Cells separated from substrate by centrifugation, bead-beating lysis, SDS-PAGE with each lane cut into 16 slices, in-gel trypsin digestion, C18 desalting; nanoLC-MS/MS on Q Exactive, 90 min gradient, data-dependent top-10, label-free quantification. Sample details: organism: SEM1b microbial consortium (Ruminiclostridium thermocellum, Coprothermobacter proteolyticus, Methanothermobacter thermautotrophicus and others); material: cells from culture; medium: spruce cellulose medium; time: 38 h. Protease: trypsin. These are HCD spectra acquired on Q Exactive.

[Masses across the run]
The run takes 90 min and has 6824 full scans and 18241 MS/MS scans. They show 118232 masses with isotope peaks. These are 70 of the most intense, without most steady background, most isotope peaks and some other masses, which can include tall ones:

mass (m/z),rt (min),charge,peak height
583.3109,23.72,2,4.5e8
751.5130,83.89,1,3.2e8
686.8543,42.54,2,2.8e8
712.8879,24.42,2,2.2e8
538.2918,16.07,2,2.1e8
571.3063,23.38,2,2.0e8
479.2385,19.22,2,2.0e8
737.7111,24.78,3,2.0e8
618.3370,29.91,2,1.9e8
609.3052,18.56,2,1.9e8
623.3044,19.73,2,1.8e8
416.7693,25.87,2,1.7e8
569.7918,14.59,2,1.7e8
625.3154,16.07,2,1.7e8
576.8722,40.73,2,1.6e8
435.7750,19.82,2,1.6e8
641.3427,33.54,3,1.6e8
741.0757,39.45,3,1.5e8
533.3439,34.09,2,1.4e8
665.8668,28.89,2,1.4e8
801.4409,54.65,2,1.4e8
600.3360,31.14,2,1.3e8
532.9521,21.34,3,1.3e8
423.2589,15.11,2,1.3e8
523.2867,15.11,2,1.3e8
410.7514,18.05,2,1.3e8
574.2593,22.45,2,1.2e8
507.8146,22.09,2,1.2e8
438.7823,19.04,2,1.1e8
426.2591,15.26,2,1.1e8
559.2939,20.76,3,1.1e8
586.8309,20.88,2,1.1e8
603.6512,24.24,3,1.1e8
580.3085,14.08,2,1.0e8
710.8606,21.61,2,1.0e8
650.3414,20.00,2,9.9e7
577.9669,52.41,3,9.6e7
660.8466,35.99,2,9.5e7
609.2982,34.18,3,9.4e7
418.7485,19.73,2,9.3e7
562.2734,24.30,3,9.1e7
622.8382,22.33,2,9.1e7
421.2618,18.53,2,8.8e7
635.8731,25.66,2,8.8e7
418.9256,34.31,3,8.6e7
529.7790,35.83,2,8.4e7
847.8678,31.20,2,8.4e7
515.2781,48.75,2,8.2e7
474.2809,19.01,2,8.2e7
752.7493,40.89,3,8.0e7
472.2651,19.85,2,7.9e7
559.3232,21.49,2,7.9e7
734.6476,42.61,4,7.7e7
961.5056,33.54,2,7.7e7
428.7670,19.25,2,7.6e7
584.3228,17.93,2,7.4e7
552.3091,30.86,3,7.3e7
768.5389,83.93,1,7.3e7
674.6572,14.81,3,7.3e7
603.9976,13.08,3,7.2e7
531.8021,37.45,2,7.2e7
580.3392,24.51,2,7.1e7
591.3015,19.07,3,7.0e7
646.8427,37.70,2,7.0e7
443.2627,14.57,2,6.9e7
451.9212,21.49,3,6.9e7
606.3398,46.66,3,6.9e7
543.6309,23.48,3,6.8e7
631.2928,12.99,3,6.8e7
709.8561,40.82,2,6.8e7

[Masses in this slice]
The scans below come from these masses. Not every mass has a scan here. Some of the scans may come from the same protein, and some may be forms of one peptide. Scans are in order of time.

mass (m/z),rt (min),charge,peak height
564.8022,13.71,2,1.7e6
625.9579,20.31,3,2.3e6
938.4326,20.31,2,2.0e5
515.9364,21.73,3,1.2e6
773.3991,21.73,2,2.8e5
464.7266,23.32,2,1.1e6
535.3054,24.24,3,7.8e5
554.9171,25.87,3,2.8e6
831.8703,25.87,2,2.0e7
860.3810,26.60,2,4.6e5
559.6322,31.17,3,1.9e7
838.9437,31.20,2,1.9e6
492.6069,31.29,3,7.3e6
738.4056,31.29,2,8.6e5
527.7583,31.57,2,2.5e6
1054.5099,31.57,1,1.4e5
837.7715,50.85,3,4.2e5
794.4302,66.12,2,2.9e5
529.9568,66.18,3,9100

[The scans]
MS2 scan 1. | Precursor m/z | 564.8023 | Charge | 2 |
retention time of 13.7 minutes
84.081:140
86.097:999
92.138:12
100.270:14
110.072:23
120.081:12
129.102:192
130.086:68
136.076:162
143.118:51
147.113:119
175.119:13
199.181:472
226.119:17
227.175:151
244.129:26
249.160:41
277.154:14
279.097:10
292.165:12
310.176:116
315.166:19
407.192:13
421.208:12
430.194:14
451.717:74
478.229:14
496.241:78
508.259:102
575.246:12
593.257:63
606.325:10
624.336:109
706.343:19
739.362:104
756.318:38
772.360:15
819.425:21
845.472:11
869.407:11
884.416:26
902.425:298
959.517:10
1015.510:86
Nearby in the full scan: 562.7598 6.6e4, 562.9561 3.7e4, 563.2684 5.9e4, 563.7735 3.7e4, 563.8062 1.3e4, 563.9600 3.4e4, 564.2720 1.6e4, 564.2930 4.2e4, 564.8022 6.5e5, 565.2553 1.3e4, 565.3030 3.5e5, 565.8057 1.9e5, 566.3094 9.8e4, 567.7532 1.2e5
Explained peaks: 147.11 -> y1; 310.18 -> y2; 496.24 -> y4; 624.34 -> y5; 739.36 -> y6; 902.43 -> y7; 451.72 -> y7(2+); 1015.51 -> y8; 508.26 -> y8(2+); 227.18 -> b2; 819.43 -> b7; 129.10 -> y1-18; 130.09 -> y1-17; 292.17 -> y2-18; 421.21 -> y3-18; 478.23 -> y4-18; 606.33 -> y5-18; 884.42 -> y7-18; 199.18 -> a2; 244.13 -> int(DK); 249.16 -> int(LY-28); 277.15 -> int(LY); 279.10 -> int(YD); 315.17 -> int(KGE); 407.19 -> int(YDK); 430.19 -> int(DKGE); 84.08 -> K-17 immonium; 86.10 -> L/I immonium; 136.08 -> Y immonium
Top candidate: ILYDKGEYK
Certainty: 0.99
Source protein: 5-methylthioadenosine/S-adenosylhomocysteine deaminase (mtaD, L7VN71, Thermoclostridium stercorarium)

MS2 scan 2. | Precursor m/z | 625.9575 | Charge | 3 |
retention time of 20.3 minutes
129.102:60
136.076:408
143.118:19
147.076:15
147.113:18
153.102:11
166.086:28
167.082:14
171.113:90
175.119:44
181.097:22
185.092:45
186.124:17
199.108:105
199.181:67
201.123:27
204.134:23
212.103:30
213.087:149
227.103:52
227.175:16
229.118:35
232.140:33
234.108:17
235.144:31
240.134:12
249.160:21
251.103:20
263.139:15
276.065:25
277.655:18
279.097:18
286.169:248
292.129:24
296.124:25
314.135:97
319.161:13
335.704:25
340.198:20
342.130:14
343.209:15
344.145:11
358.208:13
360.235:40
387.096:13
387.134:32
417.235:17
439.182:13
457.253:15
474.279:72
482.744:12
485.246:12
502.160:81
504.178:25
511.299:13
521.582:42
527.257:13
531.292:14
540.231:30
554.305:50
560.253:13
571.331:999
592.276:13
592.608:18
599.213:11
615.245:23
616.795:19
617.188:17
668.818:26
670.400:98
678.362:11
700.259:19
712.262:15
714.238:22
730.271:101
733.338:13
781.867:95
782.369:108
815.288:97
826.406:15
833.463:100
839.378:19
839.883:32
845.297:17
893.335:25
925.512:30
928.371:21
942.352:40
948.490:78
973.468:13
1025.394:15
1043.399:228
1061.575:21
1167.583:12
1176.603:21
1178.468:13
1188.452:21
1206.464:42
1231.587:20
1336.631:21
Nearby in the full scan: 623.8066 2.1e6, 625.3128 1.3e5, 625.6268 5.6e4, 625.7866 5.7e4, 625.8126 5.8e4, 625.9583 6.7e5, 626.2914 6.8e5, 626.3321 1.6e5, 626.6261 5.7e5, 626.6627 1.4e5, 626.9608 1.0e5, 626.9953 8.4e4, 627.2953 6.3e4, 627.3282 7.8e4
Explained peaks: 175.12 -> y1; 232.14 -> y2; 360.24 -> y3; 474.28 -> y4; 571.33 -> y5; 286.17 -> y5(2+); 670.40 -> y6; 335.70 -> y6(2+); 833.46 -> y7; 417.24 -> y7(2+); 948.49 -> y8; 1061.58 -> y9; 531.29 -> y9(2+); 1176.60 -> y10; 1336.63 -> y11; 668.82 -> y11(2+); 733.34 -> y12(2+); 781.87 -> y13(2+); 521.58 -> y13(3+); 839.38 -> y14(2+); 592.28 -> y15(3+); 199.11 -> b2; 314.14 -> b3; 540.23 -> b5; 700.26 -> b6; 815.29 -> b7; 928.37 -> b8; 1043.40 -> b9; 1206.46 -> b10; 343.21 -> y3-17; 457.25 -> y4-17; 554.31 -> y5-17; 277.66 -> y5-17(2+); 181.10 -> b2-18; 296.12 -> b3-18; 1025.39 -> b9-18; 1188.45 -> b10-18; 171.11 -> a2; 1178.47 -> a10; 185.09 -> int(PD-28); 186.12 -> int(KG); 201.12 -> int(DL-28); 212.10 -> int(PN); 213.09 -> int(PD); 227.10 -> int(PE); 229.12 -> int(DL); 235.14 -> int(YV-28); 251.10 -> int(DY-28); 263.14 -> int(YV); 276.07 -> int(C(cam)D); 279.10 -> int(DY); 340.20 -> int(PNK); 342.13 -> int(DPE); 344.15 -> int(DLD); 387.13 -> int(PEC(cam)); 439.18 -> int(PDPE); 502.16 -> int(DPEC(cam)); 504.18 -> int(C(cam)DLD); 599.21 -> int(PDPEC(cam)); 615.25 -> int(PEC(cam)DL); 714.24 -> int(PDPEC(cam)D); 730.27 -> int(PEC(cam)DLD); 136.08 -> Y immonium; 592.61 -> y15(3+) 13C; 782.37 -> y13(2+) 13C; 839.88 -> y14(2+) 13C
Top candidate: TPDPEC(cam)DLDYVPNKGR
Certainty: 0.98
Source protein: 3-oxoacyl-[acyl-carrier-protein] synthase 2 (Cthe_0932, A3DDY7, Acetivibrio thermocellus)

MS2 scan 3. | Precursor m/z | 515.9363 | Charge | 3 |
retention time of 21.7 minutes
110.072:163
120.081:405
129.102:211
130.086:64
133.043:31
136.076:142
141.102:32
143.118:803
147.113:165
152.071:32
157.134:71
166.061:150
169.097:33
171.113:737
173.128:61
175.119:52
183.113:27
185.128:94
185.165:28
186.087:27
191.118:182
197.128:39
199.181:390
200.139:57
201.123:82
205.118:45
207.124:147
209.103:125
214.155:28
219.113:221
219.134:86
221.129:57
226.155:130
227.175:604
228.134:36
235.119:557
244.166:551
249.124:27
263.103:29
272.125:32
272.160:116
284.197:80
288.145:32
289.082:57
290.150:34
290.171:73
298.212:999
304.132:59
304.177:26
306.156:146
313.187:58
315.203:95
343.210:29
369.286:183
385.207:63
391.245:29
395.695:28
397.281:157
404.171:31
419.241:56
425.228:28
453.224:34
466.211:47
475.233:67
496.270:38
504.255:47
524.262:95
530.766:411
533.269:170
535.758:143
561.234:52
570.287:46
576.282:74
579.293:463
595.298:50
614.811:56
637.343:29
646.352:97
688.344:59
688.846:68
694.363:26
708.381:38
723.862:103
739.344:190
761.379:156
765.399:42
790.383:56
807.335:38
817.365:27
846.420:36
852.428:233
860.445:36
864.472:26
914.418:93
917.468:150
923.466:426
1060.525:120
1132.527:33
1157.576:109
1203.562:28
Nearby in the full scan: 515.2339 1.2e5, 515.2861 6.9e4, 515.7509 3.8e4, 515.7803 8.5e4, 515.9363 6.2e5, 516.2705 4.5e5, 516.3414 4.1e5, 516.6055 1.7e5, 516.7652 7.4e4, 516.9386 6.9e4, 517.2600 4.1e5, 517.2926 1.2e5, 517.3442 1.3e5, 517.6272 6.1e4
Explained peaks: 147.11 -> y1; 244.17 -> y2; 315.20 -> y3; 475.23 -> y4; 576.28 -> y5; 739.34 -> y6; 852.43 -> y7; 923.47 -> y8; 1060.53 -> y9; 530.77 -> y9(2+); 1157.58 -> y10; 579.29 -> y10(2+); 614.81 -> y11(2+); 688.34 -> y12(2+); 723.86 -> y13(2+); 171.11 -> b2; 694.36 -> b7; 129.10 -> y1-18; 130.09 -> y1-17; 226.16 -> y2-18; 570.29 -> y10-18(2+); 143.12 -> a2; 141.10 -> int(AP-28); 157.13 -> int(AI-28); 169.10 -> int(AP); 185.13 -> int(AI); 191.12 -> int(AF-28); 207.12 -> int(PH-28); 209.10 -> int(HA); 219.11 -> int(AF); 235.12 -> int(PH); 290.15 -> int(AFA); 306.16 -> int(APH); 419.24 -> int(PHAI); 453.22 -> int(FAPH); 110.07 -> H immonium; 120.08 -> F immonium; 133.04 -> C(cam) immonium; 136.08 -> Y immonium; 688.85 -> y12(2+) 13C
Top candidate: VAFAPHAIYTC(cam)APK
Certainty: 0.99
Source protein: 5-methylthioadenosine/S-adenosylhomocysteine deaminase (mtaD, L7VN71, Thermoclostridium stercorarium)

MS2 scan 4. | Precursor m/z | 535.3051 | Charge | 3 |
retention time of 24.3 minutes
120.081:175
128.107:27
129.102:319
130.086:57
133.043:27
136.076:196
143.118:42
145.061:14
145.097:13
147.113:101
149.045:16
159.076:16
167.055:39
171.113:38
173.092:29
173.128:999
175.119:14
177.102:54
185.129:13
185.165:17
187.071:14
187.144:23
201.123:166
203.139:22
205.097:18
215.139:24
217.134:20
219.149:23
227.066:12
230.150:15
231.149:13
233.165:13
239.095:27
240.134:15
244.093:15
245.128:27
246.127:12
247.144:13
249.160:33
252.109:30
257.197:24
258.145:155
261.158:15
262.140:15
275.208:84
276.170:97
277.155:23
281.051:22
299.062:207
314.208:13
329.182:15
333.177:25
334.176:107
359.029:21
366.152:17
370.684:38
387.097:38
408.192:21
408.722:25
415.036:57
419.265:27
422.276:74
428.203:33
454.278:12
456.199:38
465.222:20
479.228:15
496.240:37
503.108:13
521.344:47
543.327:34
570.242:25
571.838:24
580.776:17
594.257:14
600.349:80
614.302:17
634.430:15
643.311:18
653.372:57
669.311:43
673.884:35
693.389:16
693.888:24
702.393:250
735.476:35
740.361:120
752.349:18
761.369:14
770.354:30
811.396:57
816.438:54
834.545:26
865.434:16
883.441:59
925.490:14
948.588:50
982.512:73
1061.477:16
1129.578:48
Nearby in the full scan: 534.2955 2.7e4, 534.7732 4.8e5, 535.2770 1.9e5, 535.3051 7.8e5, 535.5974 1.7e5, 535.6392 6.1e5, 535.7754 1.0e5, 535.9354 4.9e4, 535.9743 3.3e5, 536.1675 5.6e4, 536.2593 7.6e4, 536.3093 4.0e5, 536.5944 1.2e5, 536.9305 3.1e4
Explained peaks: 147.11 -> y1; 275.21 -> y2; 422.28 -> y3; 521.34 -> y4; 634.43 -> y5; 735.48 -> y6; 834.55 -> y7; 948.59 -> y8; 543.33 -> y9(2+); 571.84 -> y10(2+); 600.35 -> y11(2+); 673.88 -> y12(2+); 702.39 -> y13(2+); 201.12 -> b2; 258.15 -> b3; 770.35 -> b8; 129.10 -> y1-18; 130.09 -> y1-17; 257.20 -> y2-18; 693.39 -> y13-18(2+); 240.13 -> b3-18; 752.35 -> b8-18; 173.13 -> a2; 230.15 -> a3; 143.12 -> int(LG-28); 171.11 -> int(LG); 177.10 -> int(GF-28); 187.14 -> int(TI-28); 205.10 -> int(GF); 215.14 -> int(TI); 219.15 -> int(VF-28); 247.14 -> int(VF); 252.11 -> int(HN); 276.17 -> int(FK); 314.21 -> int(VTI); 366.15 -> int(GGHN); 120.08 -> F immonium; 693.89 -> y13-18(2+) 13C
Top candidate: SLGFGGHNVTIVFKK
Certainty: 0.99
Source protein: 3-oxoacyl-[acyl-carrier-protein] synthase 2 (Cthe_0932, A3DDY7, Acetivibrio thermocellus)

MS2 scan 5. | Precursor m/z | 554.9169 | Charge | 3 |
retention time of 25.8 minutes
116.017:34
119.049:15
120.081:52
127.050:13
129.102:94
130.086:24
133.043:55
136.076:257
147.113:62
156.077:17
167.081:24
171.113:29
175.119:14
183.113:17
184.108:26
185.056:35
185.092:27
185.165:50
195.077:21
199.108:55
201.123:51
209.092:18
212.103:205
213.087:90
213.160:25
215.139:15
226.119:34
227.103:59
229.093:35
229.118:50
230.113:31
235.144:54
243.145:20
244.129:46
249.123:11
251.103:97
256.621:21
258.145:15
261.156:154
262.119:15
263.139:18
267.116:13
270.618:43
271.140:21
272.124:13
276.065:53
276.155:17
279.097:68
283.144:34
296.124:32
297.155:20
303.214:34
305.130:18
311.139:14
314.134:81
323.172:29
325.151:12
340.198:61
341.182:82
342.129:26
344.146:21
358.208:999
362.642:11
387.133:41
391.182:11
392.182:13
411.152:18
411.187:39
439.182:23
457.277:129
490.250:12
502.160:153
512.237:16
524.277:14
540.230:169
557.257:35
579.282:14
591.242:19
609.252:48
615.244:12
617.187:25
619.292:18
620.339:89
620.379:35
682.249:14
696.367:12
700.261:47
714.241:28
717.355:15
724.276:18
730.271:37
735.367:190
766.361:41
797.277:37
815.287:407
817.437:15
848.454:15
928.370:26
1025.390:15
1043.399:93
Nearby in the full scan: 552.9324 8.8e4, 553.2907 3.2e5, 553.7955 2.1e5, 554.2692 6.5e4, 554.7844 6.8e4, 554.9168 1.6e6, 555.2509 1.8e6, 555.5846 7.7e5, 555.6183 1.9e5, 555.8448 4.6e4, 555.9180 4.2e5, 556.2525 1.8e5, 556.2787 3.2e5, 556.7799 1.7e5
Against scan 2, the neutral mass is about 213.12 Da lighter. The peaks in common include scan 2's b2, b3, b5, b6, b7, b8 and b9. Moved by the same mass: scan 2's y3 to 147.11 (y1 here), y4 to 261.16 (y2 here), y5 to 358.21 (y3 here), y6 to 457.28 (y4 here), y7 to 620.34 (y5 here).
Explained peaks: 147.11 -> y1; 261.16 -> y2; 358.21 -> y3; 457.28 -> y4; 620.34 -> y5; 735.37 -> y6; 848.45 -> y7; 199.11 -> b2; 314.13 -> b3; 411.19 -> b4; 540.23 -> b5; 700.26 -> b6; 815.29 -> b7; 928.37 -> b8; 1043.40 -> b9; 129.10 -> y1-18; 130.09 -> y1-17; 243.15 -> y2-18; 244.13 -> y2-17; 340.20 -> y3-18; 341.18 -> y3-17; 717.36 -> y6-18; 296.12 -> b3-18; 682.25 -> b6-18; 797.28 -> b7-18; 1025.39 -> b9-18; 171.11 -> a2; 512.24 -> a5; 184.11 -> int(PN-28); 185.09 -> int(PD-28); 201.12 -> int(DL-28); 209.09 -> int(PE-18); 212.10 -> int(PN); 213.09 -> int(PD); 227.10 -> int(PE); 229.12 -> int(DL); 235.14 -> int(YV-28); 251.10 -> int(DY-28); 263.14 -> int(YV); 276.07 -> int(C(cam)D); 279.10 -> int(DY); 342.13 -> int(DPE); 344.15 -> int(DLD); 387.13 -> int(PEC(cam)); 392.18 -> int(LDY); 439.18 -> int(PDPE); 502.16 -> int(DPEC(cam)); 615.24 -> int(PEC(cam)DL); 714.24 -> int(PDPEC(cam)D); 730.27 -> int(PEC(cam)DLD); 133.04 -> C(cam) immonium; 136.08 -> Y immonium
Top candidate: TPDPEC(cam)DLDYVPNK
Certainty: 0.98
Source protein: 3-oxoacyl-[acyl-carrier-protein] synthase 2 (Cthe_0932, A3DDY7, Acetivibrio thermocellus)

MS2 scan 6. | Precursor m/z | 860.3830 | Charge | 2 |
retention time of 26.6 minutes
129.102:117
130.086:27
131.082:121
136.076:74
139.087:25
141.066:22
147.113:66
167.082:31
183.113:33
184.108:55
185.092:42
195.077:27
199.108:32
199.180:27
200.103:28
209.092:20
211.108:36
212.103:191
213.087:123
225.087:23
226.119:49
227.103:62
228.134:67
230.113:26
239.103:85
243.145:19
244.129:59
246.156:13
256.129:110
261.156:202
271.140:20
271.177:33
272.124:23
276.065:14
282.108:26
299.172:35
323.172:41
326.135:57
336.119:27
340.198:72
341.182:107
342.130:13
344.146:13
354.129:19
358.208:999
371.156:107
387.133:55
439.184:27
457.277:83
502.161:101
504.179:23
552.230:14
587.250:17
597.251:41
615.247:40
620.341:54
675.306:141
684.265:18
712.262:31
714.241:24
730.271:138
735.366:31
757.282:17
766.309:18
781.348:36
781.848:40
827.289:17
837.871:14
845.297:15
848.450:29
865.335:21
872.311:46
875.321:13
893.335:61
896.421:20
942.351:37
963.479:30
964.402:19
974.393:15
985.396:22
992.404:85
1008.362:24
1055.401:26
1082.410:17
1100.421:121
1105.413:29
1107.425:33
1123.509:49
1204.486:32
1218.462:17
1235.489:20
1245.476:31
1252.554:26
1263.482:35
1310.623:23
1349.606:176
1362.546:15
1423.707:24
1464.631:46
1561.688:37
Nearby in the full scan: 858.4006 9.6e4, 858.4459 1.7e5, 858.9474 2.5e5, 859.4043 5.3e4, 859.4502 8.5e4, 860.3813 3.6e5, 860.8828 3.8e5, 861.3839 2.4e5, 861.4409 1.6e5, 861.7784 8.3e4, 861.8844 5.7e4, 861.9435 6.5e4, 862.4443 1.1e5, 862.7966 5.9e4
Against scan 5, the neutral mass is about 57.02 Da heavier. Shared peaks include scan 5's y1, y2, y3, y4, y5, y6 and y7. Shifted by that mass: scan 5's b2 to 256.13, b3 to 371.16, b5 to 597.25, b6 to 757.28, b7 to 872.31.
Explained peaks: 147.11 -> y1; 261.16 -> y2; 358.21 -> y3; 457.28 -> y4; 620.34 -> y5; 735.37 -> y6; 848.45 -> y7; 963.48 -> y8; 1123.51 -> y9; 1252.55 -> y10; 1349.61 -> y11; 675.31 -> y11(2+); 1464.63 -> y12; 1561.69 -> y13; 781.35 -> y13(2+); 256.13 -> b2; 371.16 -> b3; 597.25 -> b5; 757.28 -> b6; 872.31 -> b7; 985.40 -> b8; 1100.42 -> b9; 1263.48 -> b10; 1362.55 -> b11; 129.10 -> y1-18; 130.09 -> y1-17; 243.15 -> y2-18; 244.13 -> y2-17; 340.20 -> y3-18; 341.18 -> y3-17; 1082.41 -> b9-18; 1245.48 -> b10-18; 131.08 -> a1; 228.13 -> a2; 1235.49 -> a10; 184.11 -> int(PN-28); 185.09 -> int(PD-28); 199.11 -> int(PE-28); 209.09 -> int(PE-18); 212.10 -> int(PN); 213.09 -> int(PD); 227.10 -> int(PE); 276.07 -> int(C(cam)D); 342.13 -> int(DPE); 344.15 -> int(DLD); 387.13 -> int(PEC(cam)); 439.18 -> int(PDPE); 502.16 -> int(DPEC(cam)); 504.18 -> int(C(cam)DLD); 615.25 -> int(PEC(cam)DL); 714.24 -> int(PDPEC(cam)D); 730.27 -> int(PEC(cam)DLD); 136.08 -> Y immonium; 781.85 -> y13(2+) 13C
Top candidate: (cam)-TPDPEC(cam)DLDYVPNK
Certainty: 0.75
Alternative assignments: none of these (0.25)
Source protein: 3-oxoacyl-[acyl-carrier-protein] synthase 2 (Cthe_0932, A3DDY7, Acetivibrio thermocellus), if the peptide is right

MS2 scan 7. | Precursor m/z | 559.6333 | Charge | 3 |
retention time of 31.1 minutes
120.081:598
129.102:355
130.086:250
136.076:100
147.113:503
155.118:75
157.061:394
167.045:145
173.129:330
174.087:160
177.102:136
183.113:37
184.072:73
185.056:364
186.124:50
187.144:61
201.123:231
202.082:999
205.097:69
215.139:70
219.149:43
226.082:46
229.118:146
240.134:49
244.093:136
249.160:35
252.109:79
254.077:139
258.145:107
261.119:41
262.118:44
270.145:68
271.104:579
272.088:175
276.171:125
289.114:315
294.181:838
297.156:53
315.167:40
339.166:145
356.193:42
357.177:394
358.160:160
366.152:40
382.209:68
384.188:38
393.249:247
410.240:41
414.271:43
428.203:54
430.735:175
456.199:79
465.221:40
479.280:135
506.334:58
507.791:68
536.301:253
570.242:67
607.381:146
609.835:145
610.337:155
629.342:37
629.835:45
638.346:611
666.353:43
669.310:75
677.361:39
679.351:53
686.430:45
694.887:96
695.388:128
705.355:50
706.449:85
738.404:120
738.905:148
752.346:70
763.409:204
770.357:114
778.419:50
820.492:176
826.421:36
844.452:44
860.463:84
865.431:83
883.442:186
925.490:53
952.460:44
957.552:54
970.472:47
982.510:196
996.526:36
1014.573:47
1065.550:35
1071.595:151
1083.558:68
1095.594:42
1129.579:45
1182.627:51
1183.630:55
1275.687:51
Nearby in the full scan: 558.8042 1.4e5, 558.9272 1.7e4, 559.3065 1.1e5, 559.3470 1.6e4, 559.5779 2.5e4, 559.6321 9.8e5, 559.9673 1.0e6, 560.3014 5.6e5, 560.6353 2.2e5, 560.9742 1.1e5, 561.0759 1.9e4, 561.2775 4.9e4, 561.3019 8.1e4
Explained peaks: 147.11 -> y1; 294.18 -> y2; 393.25 -> y3; 506.33 -> y4; 607.38 -> y5; 706.45 -> y6; 820.49 -> y7; 957.55 -> y8; 479.28 -> y8(2+); 1014.57 -> y9; 507.79 -> y9(2+); 1071.60 -> y10; 536.30 -> y10(2+); 609.84 -> y11(2+); 1275.69 -> y12; 638.35 -> y12(2+); 694.89 -> y13(2+); 738.40 -> y14(2+); 202.08 -> b2; 289.11 -> b3; 129.10 -> y1-18; 130.09 -> y1-17; 276.17 -> y2-18; 629.34 -> y12-18(2+); 629.84 -> y12-17(2+); 184.07 -> b2-18; 185.06 -> b2-17; 271.10 -> b3-18; 272.09 -> b3-17; 384.19 -> b4-18; 174.09 -> a2; 261.12 -> a3; 173.13 -> int(SL-28); 177.10 -> int(GF-28); 183.11 -> int(SL-18); 187.14 -> int(TI-28); 201.12 -> int(SL); 205.10 -> int(GF); 215.14 -> int(TI); 240.13 -> int(SLG-18); 252.11 -> int(HN); 258.15 -> int(SLG); 262.12 -> int(GFG); 297.16 -> int(NSL-18); 315.17 -> int(NSL); 366.15 -> int(GGHN); 120.08 -> F immonium; 610.34 -> y11(2+) 13C; 695.39 -> y13(2+) 13C; 738.91 -> y14(2+) 13C
Top candidate: SNSLGFGGHNVTIVFK
Certainty: 0.99
Source protein: 3-oxoacyl-[acyl-carrier-protein] synthase 2 (Cthe_0932, A3DDY7, Acetivibrio thermocellus)

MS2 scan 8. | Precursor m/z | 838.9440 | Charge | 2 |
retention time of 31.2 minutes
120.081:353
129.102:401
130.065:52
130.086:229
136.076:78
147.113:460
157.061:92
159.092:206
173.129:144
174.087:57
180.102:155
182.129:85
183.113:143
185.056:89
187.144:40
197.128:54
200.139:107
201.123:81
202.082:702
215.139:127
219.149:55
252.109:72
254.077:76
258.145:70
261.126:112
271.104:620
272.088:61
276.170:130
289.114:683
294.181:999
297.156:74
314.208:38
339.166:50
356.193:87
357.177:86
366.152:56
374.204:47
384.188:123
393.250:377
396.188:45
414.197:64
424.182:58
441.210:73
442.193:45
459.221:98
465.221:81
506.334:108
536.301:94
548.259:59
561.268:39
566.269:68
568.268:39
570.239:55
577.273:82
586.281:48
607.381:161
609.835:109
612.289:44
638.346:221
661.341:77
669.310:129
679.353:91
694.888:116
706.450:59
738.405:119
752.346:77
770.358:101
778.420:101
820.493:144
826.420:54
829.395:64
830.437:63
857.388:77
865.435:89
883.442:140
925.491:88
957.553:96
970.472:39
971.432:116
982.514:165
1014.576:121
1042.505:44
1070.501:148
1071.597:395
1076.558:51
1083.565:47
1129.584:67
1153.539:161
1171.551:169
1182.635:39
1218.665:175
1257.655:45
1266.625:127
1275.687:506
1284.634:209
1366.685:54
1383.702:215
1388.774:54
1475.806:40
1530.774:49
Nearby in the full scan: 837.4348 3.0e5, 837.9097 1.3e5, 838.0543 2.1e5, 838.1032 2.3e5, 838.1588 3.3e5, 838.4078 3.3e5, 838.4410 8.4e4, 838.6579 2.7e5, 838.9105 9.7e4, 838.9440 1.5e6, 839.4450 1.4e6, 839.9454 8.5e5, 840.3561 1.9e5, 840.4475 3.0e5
The same neutral mass as scan 7, at another charge and at about the same time. The peaks in common include scan 7's y9, y10, y10(2+), y11(2+), y12, y12(2+), y13(2+) and y14(2+).
Explained peaks: 147.11 -> y1; 294.18 -> y2; 393.25 -> y3; 506.33 -> y4; 607.38 -> y5; 706.45 -> y6; 820.49 -> y7; 957.55 -> y8; 1014.58 -> y9; 1071.60 -> y10; 536.30 -> y10(2+); 1218.67 -> y11; 609.84 -> y11(2+); 1275.69 -> y12; 638.35 -> y12(2+); 1388.77 -> y13; 694.89 -> y13(2+); 1475.81 -> y14; 738.41 -> y14(2+); 202.08 -> b2; 289.11 -> b3; 459.22 -> b5; 857.39 -> b9; 971.43 -> b10; 1070.50 -> b11; 1171.55 -> b12; 586.28 -> b12(2+); 1284.63 -> b13; 1383.70 -> b14; 1530.77 -> b15; 129.10 -> y1-18; 130.09 -> y1-17; 276.17 -> y2-18; 185.06 -> b2-17; 271.10 -> b3-18; 272.09 -> b3-17; 384.19 -> b4-18; 441.21 -> b5-18; 442.19 -> b5-17; 1153.54 -> b12-18; 577.27 -> b12-18(2+); 1266.63 -> b13-18; 1366.69 -> b14-17; 174.09 -> a2; 829.40 -> a9; 1042.51 -> a11; 173.13 -> int(SL-28); 183.11 -> int(SL-18); 187.14 -> int(TI-28); 197.13 -> int(TI-18); 201.12 -> int(SL); 215.14 -> int(TI); 252.11 -> int(HN); 258.15 -> int(SLG); 314.21 -> int(VTI); 366.15 -> int(GGHN); 120.08 -> F immonium
Top candidate: SNSLGFGGHNVTIVFK
Certainty: 0.99
Source protein: 3-oxoacyl-[acyl-carrier-protein] synthase 2 (Cthe_0932, A3DDY7, Acetivibrio thermocellus)

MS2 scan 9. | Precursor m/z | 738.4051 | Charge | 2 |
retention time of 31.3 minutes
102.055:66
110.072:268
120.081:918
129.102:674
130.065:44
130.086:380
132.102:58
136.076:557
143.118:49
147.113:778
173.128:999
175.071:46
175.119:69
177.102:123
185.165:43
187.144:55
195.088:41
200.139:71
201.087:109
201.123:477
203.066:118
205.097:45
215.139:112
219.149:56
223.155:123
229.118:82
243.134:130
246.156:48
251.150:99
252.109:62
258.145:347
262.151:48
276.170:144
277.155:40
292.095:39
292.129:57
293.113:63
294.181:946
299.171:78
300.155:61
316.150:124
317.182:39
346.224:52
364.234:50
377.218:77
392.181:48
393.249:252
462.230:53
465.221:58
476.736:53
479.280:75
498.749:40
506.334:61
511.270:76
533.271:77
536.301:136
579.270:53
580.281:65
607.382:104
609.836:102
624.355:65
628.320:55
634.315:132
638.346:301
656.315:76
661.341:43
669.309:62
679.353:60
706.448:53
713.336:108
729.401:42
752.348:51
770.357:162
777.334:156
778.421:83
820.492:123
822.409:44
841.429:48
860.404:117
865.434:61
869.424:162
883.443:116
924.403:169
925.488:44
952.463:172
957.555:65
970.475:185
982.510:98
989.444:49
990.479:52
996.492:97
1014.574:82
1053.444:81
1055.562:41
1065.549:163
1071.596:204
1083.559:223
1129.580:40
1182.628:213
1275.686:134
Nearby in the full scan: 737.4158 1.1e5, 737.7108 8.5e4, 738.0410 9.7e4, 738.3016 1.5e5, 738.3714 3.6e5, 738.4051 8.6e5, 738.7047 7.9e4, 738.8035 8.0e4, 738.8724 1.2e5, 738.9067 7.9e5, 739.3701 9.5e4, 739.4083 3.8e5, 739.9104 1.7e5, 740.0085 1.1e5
Compared with scan 4, this peptide measures about 128.10 Da lighter. Recurring here: that scan's b2, b3, b8 and y1. Shifted by that mass: that scan's y3 to 294.18 (y2 here), y4 to 393.25 (y3 here), y5 to 506.33 (y4 here), y6 to 607.38 (y5 here), y7 to 706.45 (y6 here).
Explained peaks: 147.11 -> y1; 294.18 -> y2; 393.25 -> y3; 506.33 -> y4; 607.38 -> y5; 706.45 -> y6; 820.49 -> y7; 957.56 -> y8; 479.28 -> y8(2+); 1014.57 -> y9; 1071.60 -> y10; 536.30 -> y10(2+); 609.84 -> y11(2+); 1275.69 -> y12; 638.35 -> y12(2+); 201.12 -> b2; 258.15 -> b3; 462.23 -> b5; 656.32 -> b7; 770.36 -> b8; 869.42 -> b9; 970.48 -> b10; 1083.56 -> b11; 1182.63 -> b12; 129.10 -> y1-18; 130.09 -> y1-17; 276.17 -> y2-18; 277.16 -> y2-17; 752.35 -> b8-18; 952.46 -> b10-18; 476.74 -> b10-18(2+); 1065.55 -> b11-18; 173.13 -> a2; 628.32 -> a7; 841.43 -> a9; 1055.56 -> a11; 729.40 -> precursor-18(2+); 177.10 -> int(GF-28); 187.14 -> int(TI-28); 195.09 -> int(GH); 205.10 -> int(GF); 215.14 -> int(TI); 252.11 -> int(HN); 110.07 -> H immonium; 120.08 -> F immonium
Top candidate: SLGFGGHNVTIVFK
Certainty: 0.99
Source protein: 3-oxoacyl-[acyl-carrier-protein] synthase 2 (Cthe_0932, A3DDY7, Acetivibrio thermocellus)

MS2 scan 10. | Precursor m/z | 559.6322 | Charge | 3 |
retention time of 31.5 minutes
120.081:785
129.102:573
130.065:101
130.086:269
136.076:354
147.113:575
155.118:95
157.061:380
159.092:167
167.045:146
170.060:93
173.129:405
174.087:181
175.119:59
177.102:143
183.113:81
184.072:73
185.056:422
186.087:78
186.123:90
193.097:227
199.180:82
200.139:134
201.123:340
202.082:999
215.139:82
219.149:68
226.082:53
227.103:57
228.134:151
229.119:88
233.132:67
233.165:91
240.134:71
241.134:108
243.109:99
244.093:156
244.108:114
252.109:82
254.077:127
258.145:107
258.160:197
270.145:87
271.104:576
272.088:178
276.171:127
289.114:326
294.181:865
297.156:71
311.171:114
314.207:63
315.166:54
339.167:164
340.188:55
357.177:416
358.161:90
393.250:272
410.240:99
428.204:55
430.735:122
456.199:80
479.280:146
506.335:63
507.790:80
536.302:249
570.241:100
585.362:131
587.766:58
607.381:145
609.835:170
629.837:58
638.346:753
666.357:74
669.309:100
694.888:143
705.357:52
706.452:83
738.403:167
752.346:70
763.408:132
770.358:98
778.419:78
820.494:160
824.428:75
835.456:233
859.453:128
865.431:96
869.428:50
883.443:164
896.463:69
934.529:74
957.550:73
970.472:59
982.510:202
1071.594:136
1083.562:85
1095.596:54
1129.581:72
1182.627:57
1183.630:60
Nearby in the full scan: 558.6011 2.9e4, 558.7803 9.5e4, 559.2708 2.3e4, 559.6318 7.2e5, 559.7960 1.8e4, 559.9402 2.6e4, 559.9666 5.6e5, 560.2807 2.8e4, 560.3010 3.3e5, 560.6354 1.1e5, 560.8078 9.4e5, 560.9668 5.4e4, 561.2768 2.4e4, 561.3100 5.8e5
Same neutral mass as scan 8, at another charge and at about the same time. Shared peaks include that scan's y7, y8, y10, y10(2+), y11(2+), y12(2+), y13(2+) and y14(2+).
Explained peaks: 147.11 -> y1; 294.18 -> y2; 393.25 -> y3; 506.34 -> y4; 607.38 -> y5; 706.45 -> y6; 820.49 -> y7; 957.55 -> y8; 479.28 -> y8(2+); 507.79 -> y9(2+); 1071.59 -> y10; 536.30 -> y10(2+); 609.84 -> y11(2+); 638.35 -> y12(2+); 694.89 -> y13(2+); 738.40 -> y14(2+); 202.08 -> b2; 289.11 -> b3; 129.10 -> y1-18; 130.09 -> y1-17; 276.17 -> y2-18; 629.84 -> y12-17(2+); 184.07 -> b2-18; 185.06 -> b2-17; 271.10 -> b3-18; 272.09 -> b3-17; 174.09 -> a2; 173.13 -> int(SL-28); 183.11 -> int(SL-18); 201.12 -> int(SL); 215.14 -> int(TI); 240.13 -> int(SLG-18); 252.11 -> int(HN); 258.15 -> int(SLG); 297.16 -> int(NSL-18); 314.21 -> int(VTI); 315.17 -> int(NSL); 120.08 -> F immonium
Top candidate: SNSLGFGGHNVTIVFK
Certainty: 0.99
Source protein: 3-oxoacyl-[acyl-carrier-protein] synthase 2 (Cthe_0932, A3DDY7, Acetivibrio thermocellus)

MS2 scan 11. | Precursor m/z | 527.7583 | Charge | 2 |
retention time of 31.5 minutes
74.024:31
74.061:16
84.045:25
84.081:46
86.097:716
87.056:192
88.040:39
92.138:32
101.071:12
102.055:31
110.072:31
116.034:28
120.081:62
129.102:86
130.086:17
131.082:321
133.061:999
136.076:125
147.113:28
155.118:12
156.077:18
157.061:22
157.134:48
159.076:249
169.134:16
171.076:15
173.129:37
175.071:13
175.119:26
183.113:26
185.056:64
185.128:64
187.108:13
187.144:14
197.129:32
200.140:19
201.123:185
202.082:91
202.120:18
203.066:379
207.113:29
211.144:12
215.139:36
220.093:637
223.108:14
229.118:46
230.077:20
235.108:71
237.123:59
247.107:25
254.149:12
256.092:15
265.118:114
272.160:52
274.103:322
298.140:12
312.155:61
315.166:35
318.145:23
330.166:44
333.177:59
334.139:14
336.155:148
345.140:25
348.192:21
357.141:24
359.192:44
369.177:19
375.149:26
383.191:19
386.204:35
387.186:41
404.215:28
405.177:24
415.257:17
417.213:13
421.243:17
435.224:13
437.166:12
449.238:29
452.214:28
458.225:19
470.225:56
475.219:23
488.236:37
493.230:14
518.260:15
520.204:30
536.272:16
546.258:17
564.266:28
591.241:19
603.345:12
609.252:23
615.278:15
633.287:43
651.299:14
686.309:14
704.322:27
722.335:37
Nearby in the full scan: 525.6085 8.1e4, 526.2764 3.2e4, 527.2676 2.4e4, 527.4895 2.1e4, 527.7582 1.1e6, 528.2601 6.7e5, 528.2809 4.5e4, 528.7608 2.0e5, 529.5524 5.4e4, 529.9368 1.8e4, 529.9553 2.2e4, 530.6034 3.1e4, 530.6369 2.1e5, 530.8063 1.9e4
Explained peaks: 133.06 -> y1; 220.09 -> y2; 333.18 -> y3; 404.22 -> y4; 159.08 -> b2; 274.10 -> b3; 387.19 -> b4; 488.24 -> b5; 651.30 -> b6; 722.34 -> b7; 116.03 -> y1-17; 202.08 -> y2-18; 203.07 -> y2-17; 315.17 -> y3-18; 386.20 -> y4-18; 256.09 -> b3-18; 369.18 -> b4-18; 470.23 -> b5-18; 633.29 -> b6-18; 704.32 -> b7-18; 131.08 -> a2; 359.19 -> a4; 157.13 -> int(AL-28); 173.13 -> int(LS-28); 183.11 -> int(LS-18); 185.13 -> int(AL); 187.14 -> int(IT-28); 197.13 -> int(IT-18); 201.12 -> int(LS); 207.11 -> int(YA-28); 215.14 -> int(IT); 229.12 -> int(DI); 235.11 -> int(YA); 237.12 -> int(TY-28); 247.11 -> int(TY-18); 254.15 -> int(ALS-18); 265.12 -> int(TY); 272.16 -> int(ALS); 312.16 -> int(DIT-18); 318.15 -> int(TYA-18); 330.17 -> int(DIT); 336.16 -> int(TYA); 348.19 -> int(YAL); 435.22 -> int(YALS); 449.24 -> int(ITYA); 493.23 -> int(DITY); 74.06 -> T immonium; 86.10 -> L/I immonium; 87.06 -> N immonium; 88.04 -> D immonium; 136.08 -> Y immonium
Top candidate: SADITYALSN
Certainty: 0.99
Source protein: 3-oxoacyl-[acyl-carrier-protein] synthase 2 (Cthe_0932, A3DDY7, Acetivibrio thermocellus)

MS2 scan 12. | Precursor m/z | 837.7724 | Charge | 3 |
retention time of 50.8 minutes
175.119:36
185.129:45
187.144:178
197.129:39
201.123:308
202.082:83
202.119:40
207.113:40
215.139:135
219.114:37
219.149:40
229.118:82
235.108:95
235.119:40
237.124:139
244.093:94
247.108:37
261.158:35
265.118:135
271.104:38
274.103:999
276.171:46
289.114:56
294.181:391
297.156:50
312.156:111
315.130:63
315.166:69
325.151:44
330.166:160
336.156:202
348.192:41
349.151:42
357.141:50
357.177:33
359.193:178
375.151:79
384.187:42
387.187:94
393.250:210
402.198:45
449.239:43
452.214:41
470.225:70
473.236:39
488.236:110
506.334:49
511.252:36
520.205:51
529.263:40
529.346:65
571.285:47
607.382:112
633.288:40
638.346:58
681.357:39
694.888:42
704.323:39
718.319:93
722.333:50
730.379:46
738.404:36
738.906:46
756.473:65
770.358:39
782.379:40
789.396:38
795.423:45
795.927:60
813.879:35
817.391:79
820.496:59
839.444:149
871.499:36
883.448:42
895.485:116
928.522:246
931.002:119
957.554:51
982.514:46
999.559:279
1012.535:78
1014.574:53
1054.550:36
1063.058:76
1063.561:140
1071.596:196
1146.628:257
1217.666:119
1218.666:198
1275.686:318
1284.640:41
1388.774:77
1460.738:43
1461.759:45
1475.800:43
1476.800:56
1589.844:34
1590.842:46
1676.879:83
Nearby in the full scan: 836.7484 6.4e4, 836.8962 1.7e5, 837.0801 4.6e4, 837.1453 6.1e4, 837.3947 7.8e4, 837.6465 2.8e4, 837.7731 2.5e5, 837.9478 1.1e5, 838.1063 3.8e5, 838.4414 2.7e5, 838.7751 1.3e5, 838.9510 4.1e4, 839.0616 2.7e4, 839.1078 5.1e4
Relative to scan 7, this peptide measures about 834.42 Da heavier. Recurring here: that scan's y7, y8, y9, y10, y12, y12(2+), y13(2+) and y14(2+).
Explained peaks: 294.18 -> y2; 393.25 -> y3; 197.13 -> y3(2+); 506.33 -> y4; 607.38 -> y5; 820.50 -> y7; 957.55 -> y8; 1014.57 -> y9; 1071.60 -> y10; 1218.67 -> y11; 1275.69 -> y12; 638.35 -> y12(2+); 1388.77 -> y13; 694.89 -> y13(2+); 1475.80 -> y14; 738.40 -> y14(2+); 1589.84 -> y15; 795.42 -> y15(2+); 1676.88 -> y16; 895.49 -> y17(2+); 931.00 -> y18(2+); 1012.54 -> y19(2+); 1063.06 -> y20(2+); 274.10 -> b3; 387.19 -> b4; 488.24 -> b5; 722.33 -> b7; 276.17 -> y2-18; 470.23 -> b5-18; 633.29 -> b6-18; 704.32 -> b7-18; 359.19 -> a4; 185.13 -> int(AL); 187.14 -> int(IT-28); 201.12 -> int(LS); 202.08 -> int(SN); 207.11 -> int(YA-28); 215.14 -> int(IT); 229.12 -> int(DI); 235.11 -> int(YA); 237.12 -> int(TY-28); 247.11 -> int(TY-18); 265.12 -> int(TY); 271.10 -> int(SNS-18); 289.11 -> int(SNS); 297.16 -> int(LSN-18); 312.16 -> int(DIT-18); 315.17 -> int(LSN); 330.17 -> int(DIT); 336.16 -> int(TYA); 348.19 -> int(YAL); 402.20 -> int(LSNS); 449.24 -> int(ITYA); 738.91 -> y14(2+) 13C; 795.93 -> y15(2+) 13C; 1063.56 -> y20(2+) 13C; 1476.80 -> y14 13C; 1590.84 -> y15 13C
Top candidate: SADITYALSNSLGFGGHNVTIVFK
Certainty: 0.99
Source protein: 3-oxoacyl-[acyl-carrier-protein] synthase 2 (Cthe_0932, A3DDY7, Acetivibrio thermocellus)

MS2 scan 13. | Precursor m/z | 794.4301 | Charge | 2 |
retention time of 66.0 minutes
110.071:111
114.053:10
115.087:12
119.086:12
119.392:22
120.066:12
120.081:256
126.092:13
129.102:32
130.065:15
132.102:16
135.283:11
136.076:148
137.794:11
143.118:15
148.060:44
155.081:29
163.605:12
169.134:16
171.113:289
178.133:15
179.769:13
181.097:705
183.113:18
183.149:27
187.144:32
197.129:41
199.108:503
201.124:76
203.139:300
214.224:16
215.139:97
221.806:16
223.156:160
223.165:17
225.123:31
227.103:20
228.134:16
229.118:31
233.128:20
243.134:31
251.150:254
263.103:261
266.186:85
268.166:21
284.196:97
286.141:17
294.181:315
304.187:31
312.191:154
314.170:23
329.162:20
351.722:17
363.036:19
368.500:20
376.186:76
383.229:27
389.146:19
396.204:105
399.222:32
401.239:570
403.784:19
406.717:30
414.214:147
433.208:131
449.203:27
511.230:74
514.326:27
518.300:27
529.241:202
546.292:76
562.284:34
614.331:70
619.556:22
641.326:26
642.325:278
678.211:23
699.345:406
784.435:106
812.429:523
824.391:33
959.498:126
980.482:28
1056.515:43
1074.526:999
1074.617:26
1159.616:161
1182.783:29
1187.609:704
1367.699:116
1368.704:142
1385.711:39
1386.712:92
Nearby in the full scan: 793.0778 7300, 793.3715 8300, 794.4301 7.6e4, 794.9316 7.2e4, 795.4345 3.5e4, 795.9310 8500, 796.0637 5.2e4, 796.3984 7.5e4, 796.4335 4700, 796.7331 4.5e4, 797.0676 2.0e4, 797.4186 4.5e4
Explained peaks: 203.14 -> y2; 304.19 -> y3; 401.24 -> y4; 514.33 -> y5; 251.15 -> b2; 414.21 -> b3; 529.24 -> b4; 642.33 -> b5; 699.35 -> b6; 812.43 -> b7; 406.72 -> b7(2+); 959.50 -> b8; 1074.53 -> b9; 1187.61 -> b10; 1385.71 -> b12; 383.23 -> y4-18; 396.20 -> b3-18; 511.23 -> b4-18; 1056.52 -> b9-18; 1367.70 -> b12-18; 223.16 -> a2; 614.33 -> a5; 784.44 -> a7; 1159.62 -> a10; 143.12 -> int(LG-28); 171.11 -> int(LG); 181.10 -> int(PT-18); 187.14 -> int(TI-28); 197.13 -> int(TI-18); 199.11 -> int(PT); 201.12 -> int(DL-28); 215.14 -> int(TI); 229.12 -> int(DL); 263.10 -> int(FD); 284.20 -> int(LGL); 286.14 -> int(DLG); 294.18 -> int(LPT-18); 312.19 -> int(LPT); 376.19 -> int(LFD); 399.22 -> int(DLGL); 433.21 -> int(GLFD); 449.20 -> int(YDLG); 110.07 -> H immonium; 120.08 -> F immonium; 136.08 -> Y immonium; 1368.70 -> b12-18 13C
Top candidate: HLYDLGLFDLPTIA
Certainty: 0.99
Source protein: 5-methylthioadenosine/S-adenosylhomocysteine deaminase (mtaD, L7VN71, Thermoclostridium stercorarium)

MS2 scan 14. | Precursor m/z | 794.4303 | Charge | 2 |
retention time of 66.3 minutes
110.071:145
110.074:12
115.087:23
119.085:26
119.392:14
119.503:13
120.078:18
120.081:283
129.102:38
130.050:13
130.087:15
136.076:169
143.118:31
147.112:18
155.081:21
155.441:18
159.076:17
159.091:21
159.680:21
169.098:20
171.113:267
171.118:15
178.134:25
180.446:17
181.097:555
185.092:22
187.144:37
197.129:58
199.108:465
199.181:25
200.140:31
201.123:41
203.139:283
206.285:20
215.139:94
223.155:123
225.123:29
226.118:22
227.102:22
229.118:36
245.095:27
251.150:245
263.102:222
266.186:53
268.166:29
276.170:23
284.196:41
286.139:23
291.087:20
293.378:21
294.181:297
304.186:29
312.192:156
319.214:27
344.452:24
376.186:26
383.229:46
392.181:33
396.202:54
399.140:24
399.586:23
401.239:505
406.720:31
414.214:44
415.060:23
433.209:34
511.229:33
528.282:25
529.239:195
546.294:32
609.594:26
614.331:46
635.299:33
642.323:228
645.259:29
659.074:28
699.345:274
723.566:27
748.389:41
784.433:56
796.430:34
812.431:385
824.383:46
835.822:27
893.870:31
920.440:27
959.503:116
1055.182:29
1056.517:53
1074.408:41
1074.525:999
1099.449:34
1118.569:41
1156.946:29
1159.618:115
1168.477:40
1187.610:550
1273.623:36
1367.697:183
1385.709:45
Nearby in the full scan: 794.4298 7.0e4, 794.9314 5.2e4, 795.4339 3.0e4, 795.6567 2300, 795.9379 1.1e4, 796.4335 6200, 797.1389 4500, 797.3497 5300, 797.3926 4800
Same precursor as scan 13 and at about the same time. Recurring here: that scan's b7(2+), b8, b9, b10, b12, y2, y3 and y4.
Explained peaks: 203.14 -> y2; 304.19 -> y3; 401.24 -> y4; 251.15 -> b2; 414.21 -> b3; 529.24 -> b4; 642.32 -> b5; 699.35 -> b6; 812.43 -> b7; 406.72 -> b7(2+); 959.50 -> b8; 1074.53 -> b9; 1187.61 -> b10; 1385.71 -> b12; 383.23 -> y4-18; 396.20 -> b3-18; 511.23 -> b4-18; 1056.52 -> b9-18; 1367.70 -> b12-18; 223.16 -> a2; 614.33 -> a5; 784.43 -> a7; 1159.62 -> a10; 143.12 -> int(LG-28); 171.11 -> int(LG); 181.10 -> int(PT-18); 187.14 -> int(TI-28); 197.13 -> int(TI-18); 199.11 -> int(PT); 201.12 -> int(DL-28); 215.14 -> int(TI); 229.12 -> int(DL); 263.10 -> int(FD); 284.20 -> int(LGL); 286.14 -> int(DLG); 294.18 -> int(LPT-18); 312.19 -> int(LPT); 376.19 -> int(LFD); 392.18 -> int(LYD); 433.21 -> int(GLFD); 110.07 -> H immonium; 120.08 -> F immonium; 136.08 -> Y immonium
Top candidate: HLYDLGLFDLPTIA
Certainty: 0.99
Source protein: 5-methylthioadenosine/S-adenosylhomocysteine deaminase (mtaD, L7VN71, Thermoclostridium stercorarium)

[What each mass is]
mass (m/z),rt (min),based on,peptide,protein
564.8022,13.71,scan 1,ILYDKGEYK,mtaD
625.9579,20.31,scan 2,TPDPEC(cam)DLDYVPNKGR,3-oxoacyl-[acyl-carrier-protein] synthase 2 (A3DDY7)
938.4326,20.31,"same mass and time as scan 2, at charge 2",TPDPEC(cam)DLDYVPNKGR,3-oxoacyl-[acyl-carrier-protein] synthase 2 (A3DDY7)
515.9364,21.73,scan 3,VAFAPHAIYTC(cam)APK,mtaD
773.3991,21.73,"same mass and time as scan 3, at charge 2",VAFAPHAIYTC(cam)APK,mtaD
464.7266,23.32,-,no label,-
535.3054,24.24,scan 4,SLGFGGHNVTIVFKK,3-oxoacyl-[acyl-carrier-protein] synthase 2 (A3DDY7)
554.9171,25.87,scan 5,TPDPEC(cam)DLDYVPNK,3-oxoacyl-[acyl-carrier-protein] synthase 2 (A3DDY7)
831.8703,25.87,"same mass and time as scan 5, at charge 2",TPDPEC(cam)DLDYVPNK,3-oxoacyl-[acyl-carrier-protein] synthase 2 (A3DDY7)
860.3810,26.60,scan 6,(cam)-TPDPEC(cam)DLDYVPNK (uncertain),"3-oxoacyl-[acyl-carrier-protein] synthase 2 (A3DDY7), if the peptide is right"
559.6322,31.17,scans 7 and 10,SNSLGFGGHNVTIVFK,3-oxoacyl-[acyl-carrier-protein] synthase 2 (A3DDY7)
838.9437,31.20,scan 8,SNSLGFGGHNVTIVFK,3-oxoacyl-[acyl-carrier-protein] synthase 2 (A3DDY7)
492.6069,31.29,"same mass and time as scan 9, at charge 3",SLGFGGHNVTIVFK,3-oxoacyl-[acyl-carrier-protein] synthase 2 (A3DDY7)
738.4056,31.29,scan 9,SLGFGGHNVTIVFK,3-oxoacyl-[acyl-carrier-protein] synthase 2 (A3DDY7)
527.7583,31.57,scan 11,SADITYALSN,3-oxoacyl-[acyl-carrier-protein] synthase 2 (A3DDY7)
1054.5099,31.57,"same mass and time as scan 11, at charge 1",SADITYALSN,3-oxoacyl-[acyl-carrier-protein] synthase 2 (A3DDY7)
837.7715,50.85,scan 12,SADITYALSNSLGFGGHNVTIVFK,3-oxoacyl-[acyl-carrier-protein] synthase 2 (A3DDY7)
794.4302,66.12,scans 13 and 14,HLYDLGLFDLPTIA,mtaD
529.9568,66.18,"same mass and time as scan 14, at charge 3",HLYDLGLFDLPTIA,mtaD

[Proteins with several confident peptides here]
- Scans 1, 3, 13 and 14: 3 peptides of 5-methylthioadenosine/S-adenosylhomocysteine deaminase (mtaD, L7VN71, Thermoclostridium stercorarium). These scans cover residues 185-198, 239-252 and 407-415 of its 435 residues.
- Scans 2, 4, 5, 7, 8, 9, 10, 11 and 12: 7 peptides of 3-oxoacyl-[acyl-carrier-protein] synthase 2 (Cthe_0932, A3DDY7, Acetivibrio thermocellus). These scans cover residues 369-409 of its 411 residues. Scan 6 may belong here too.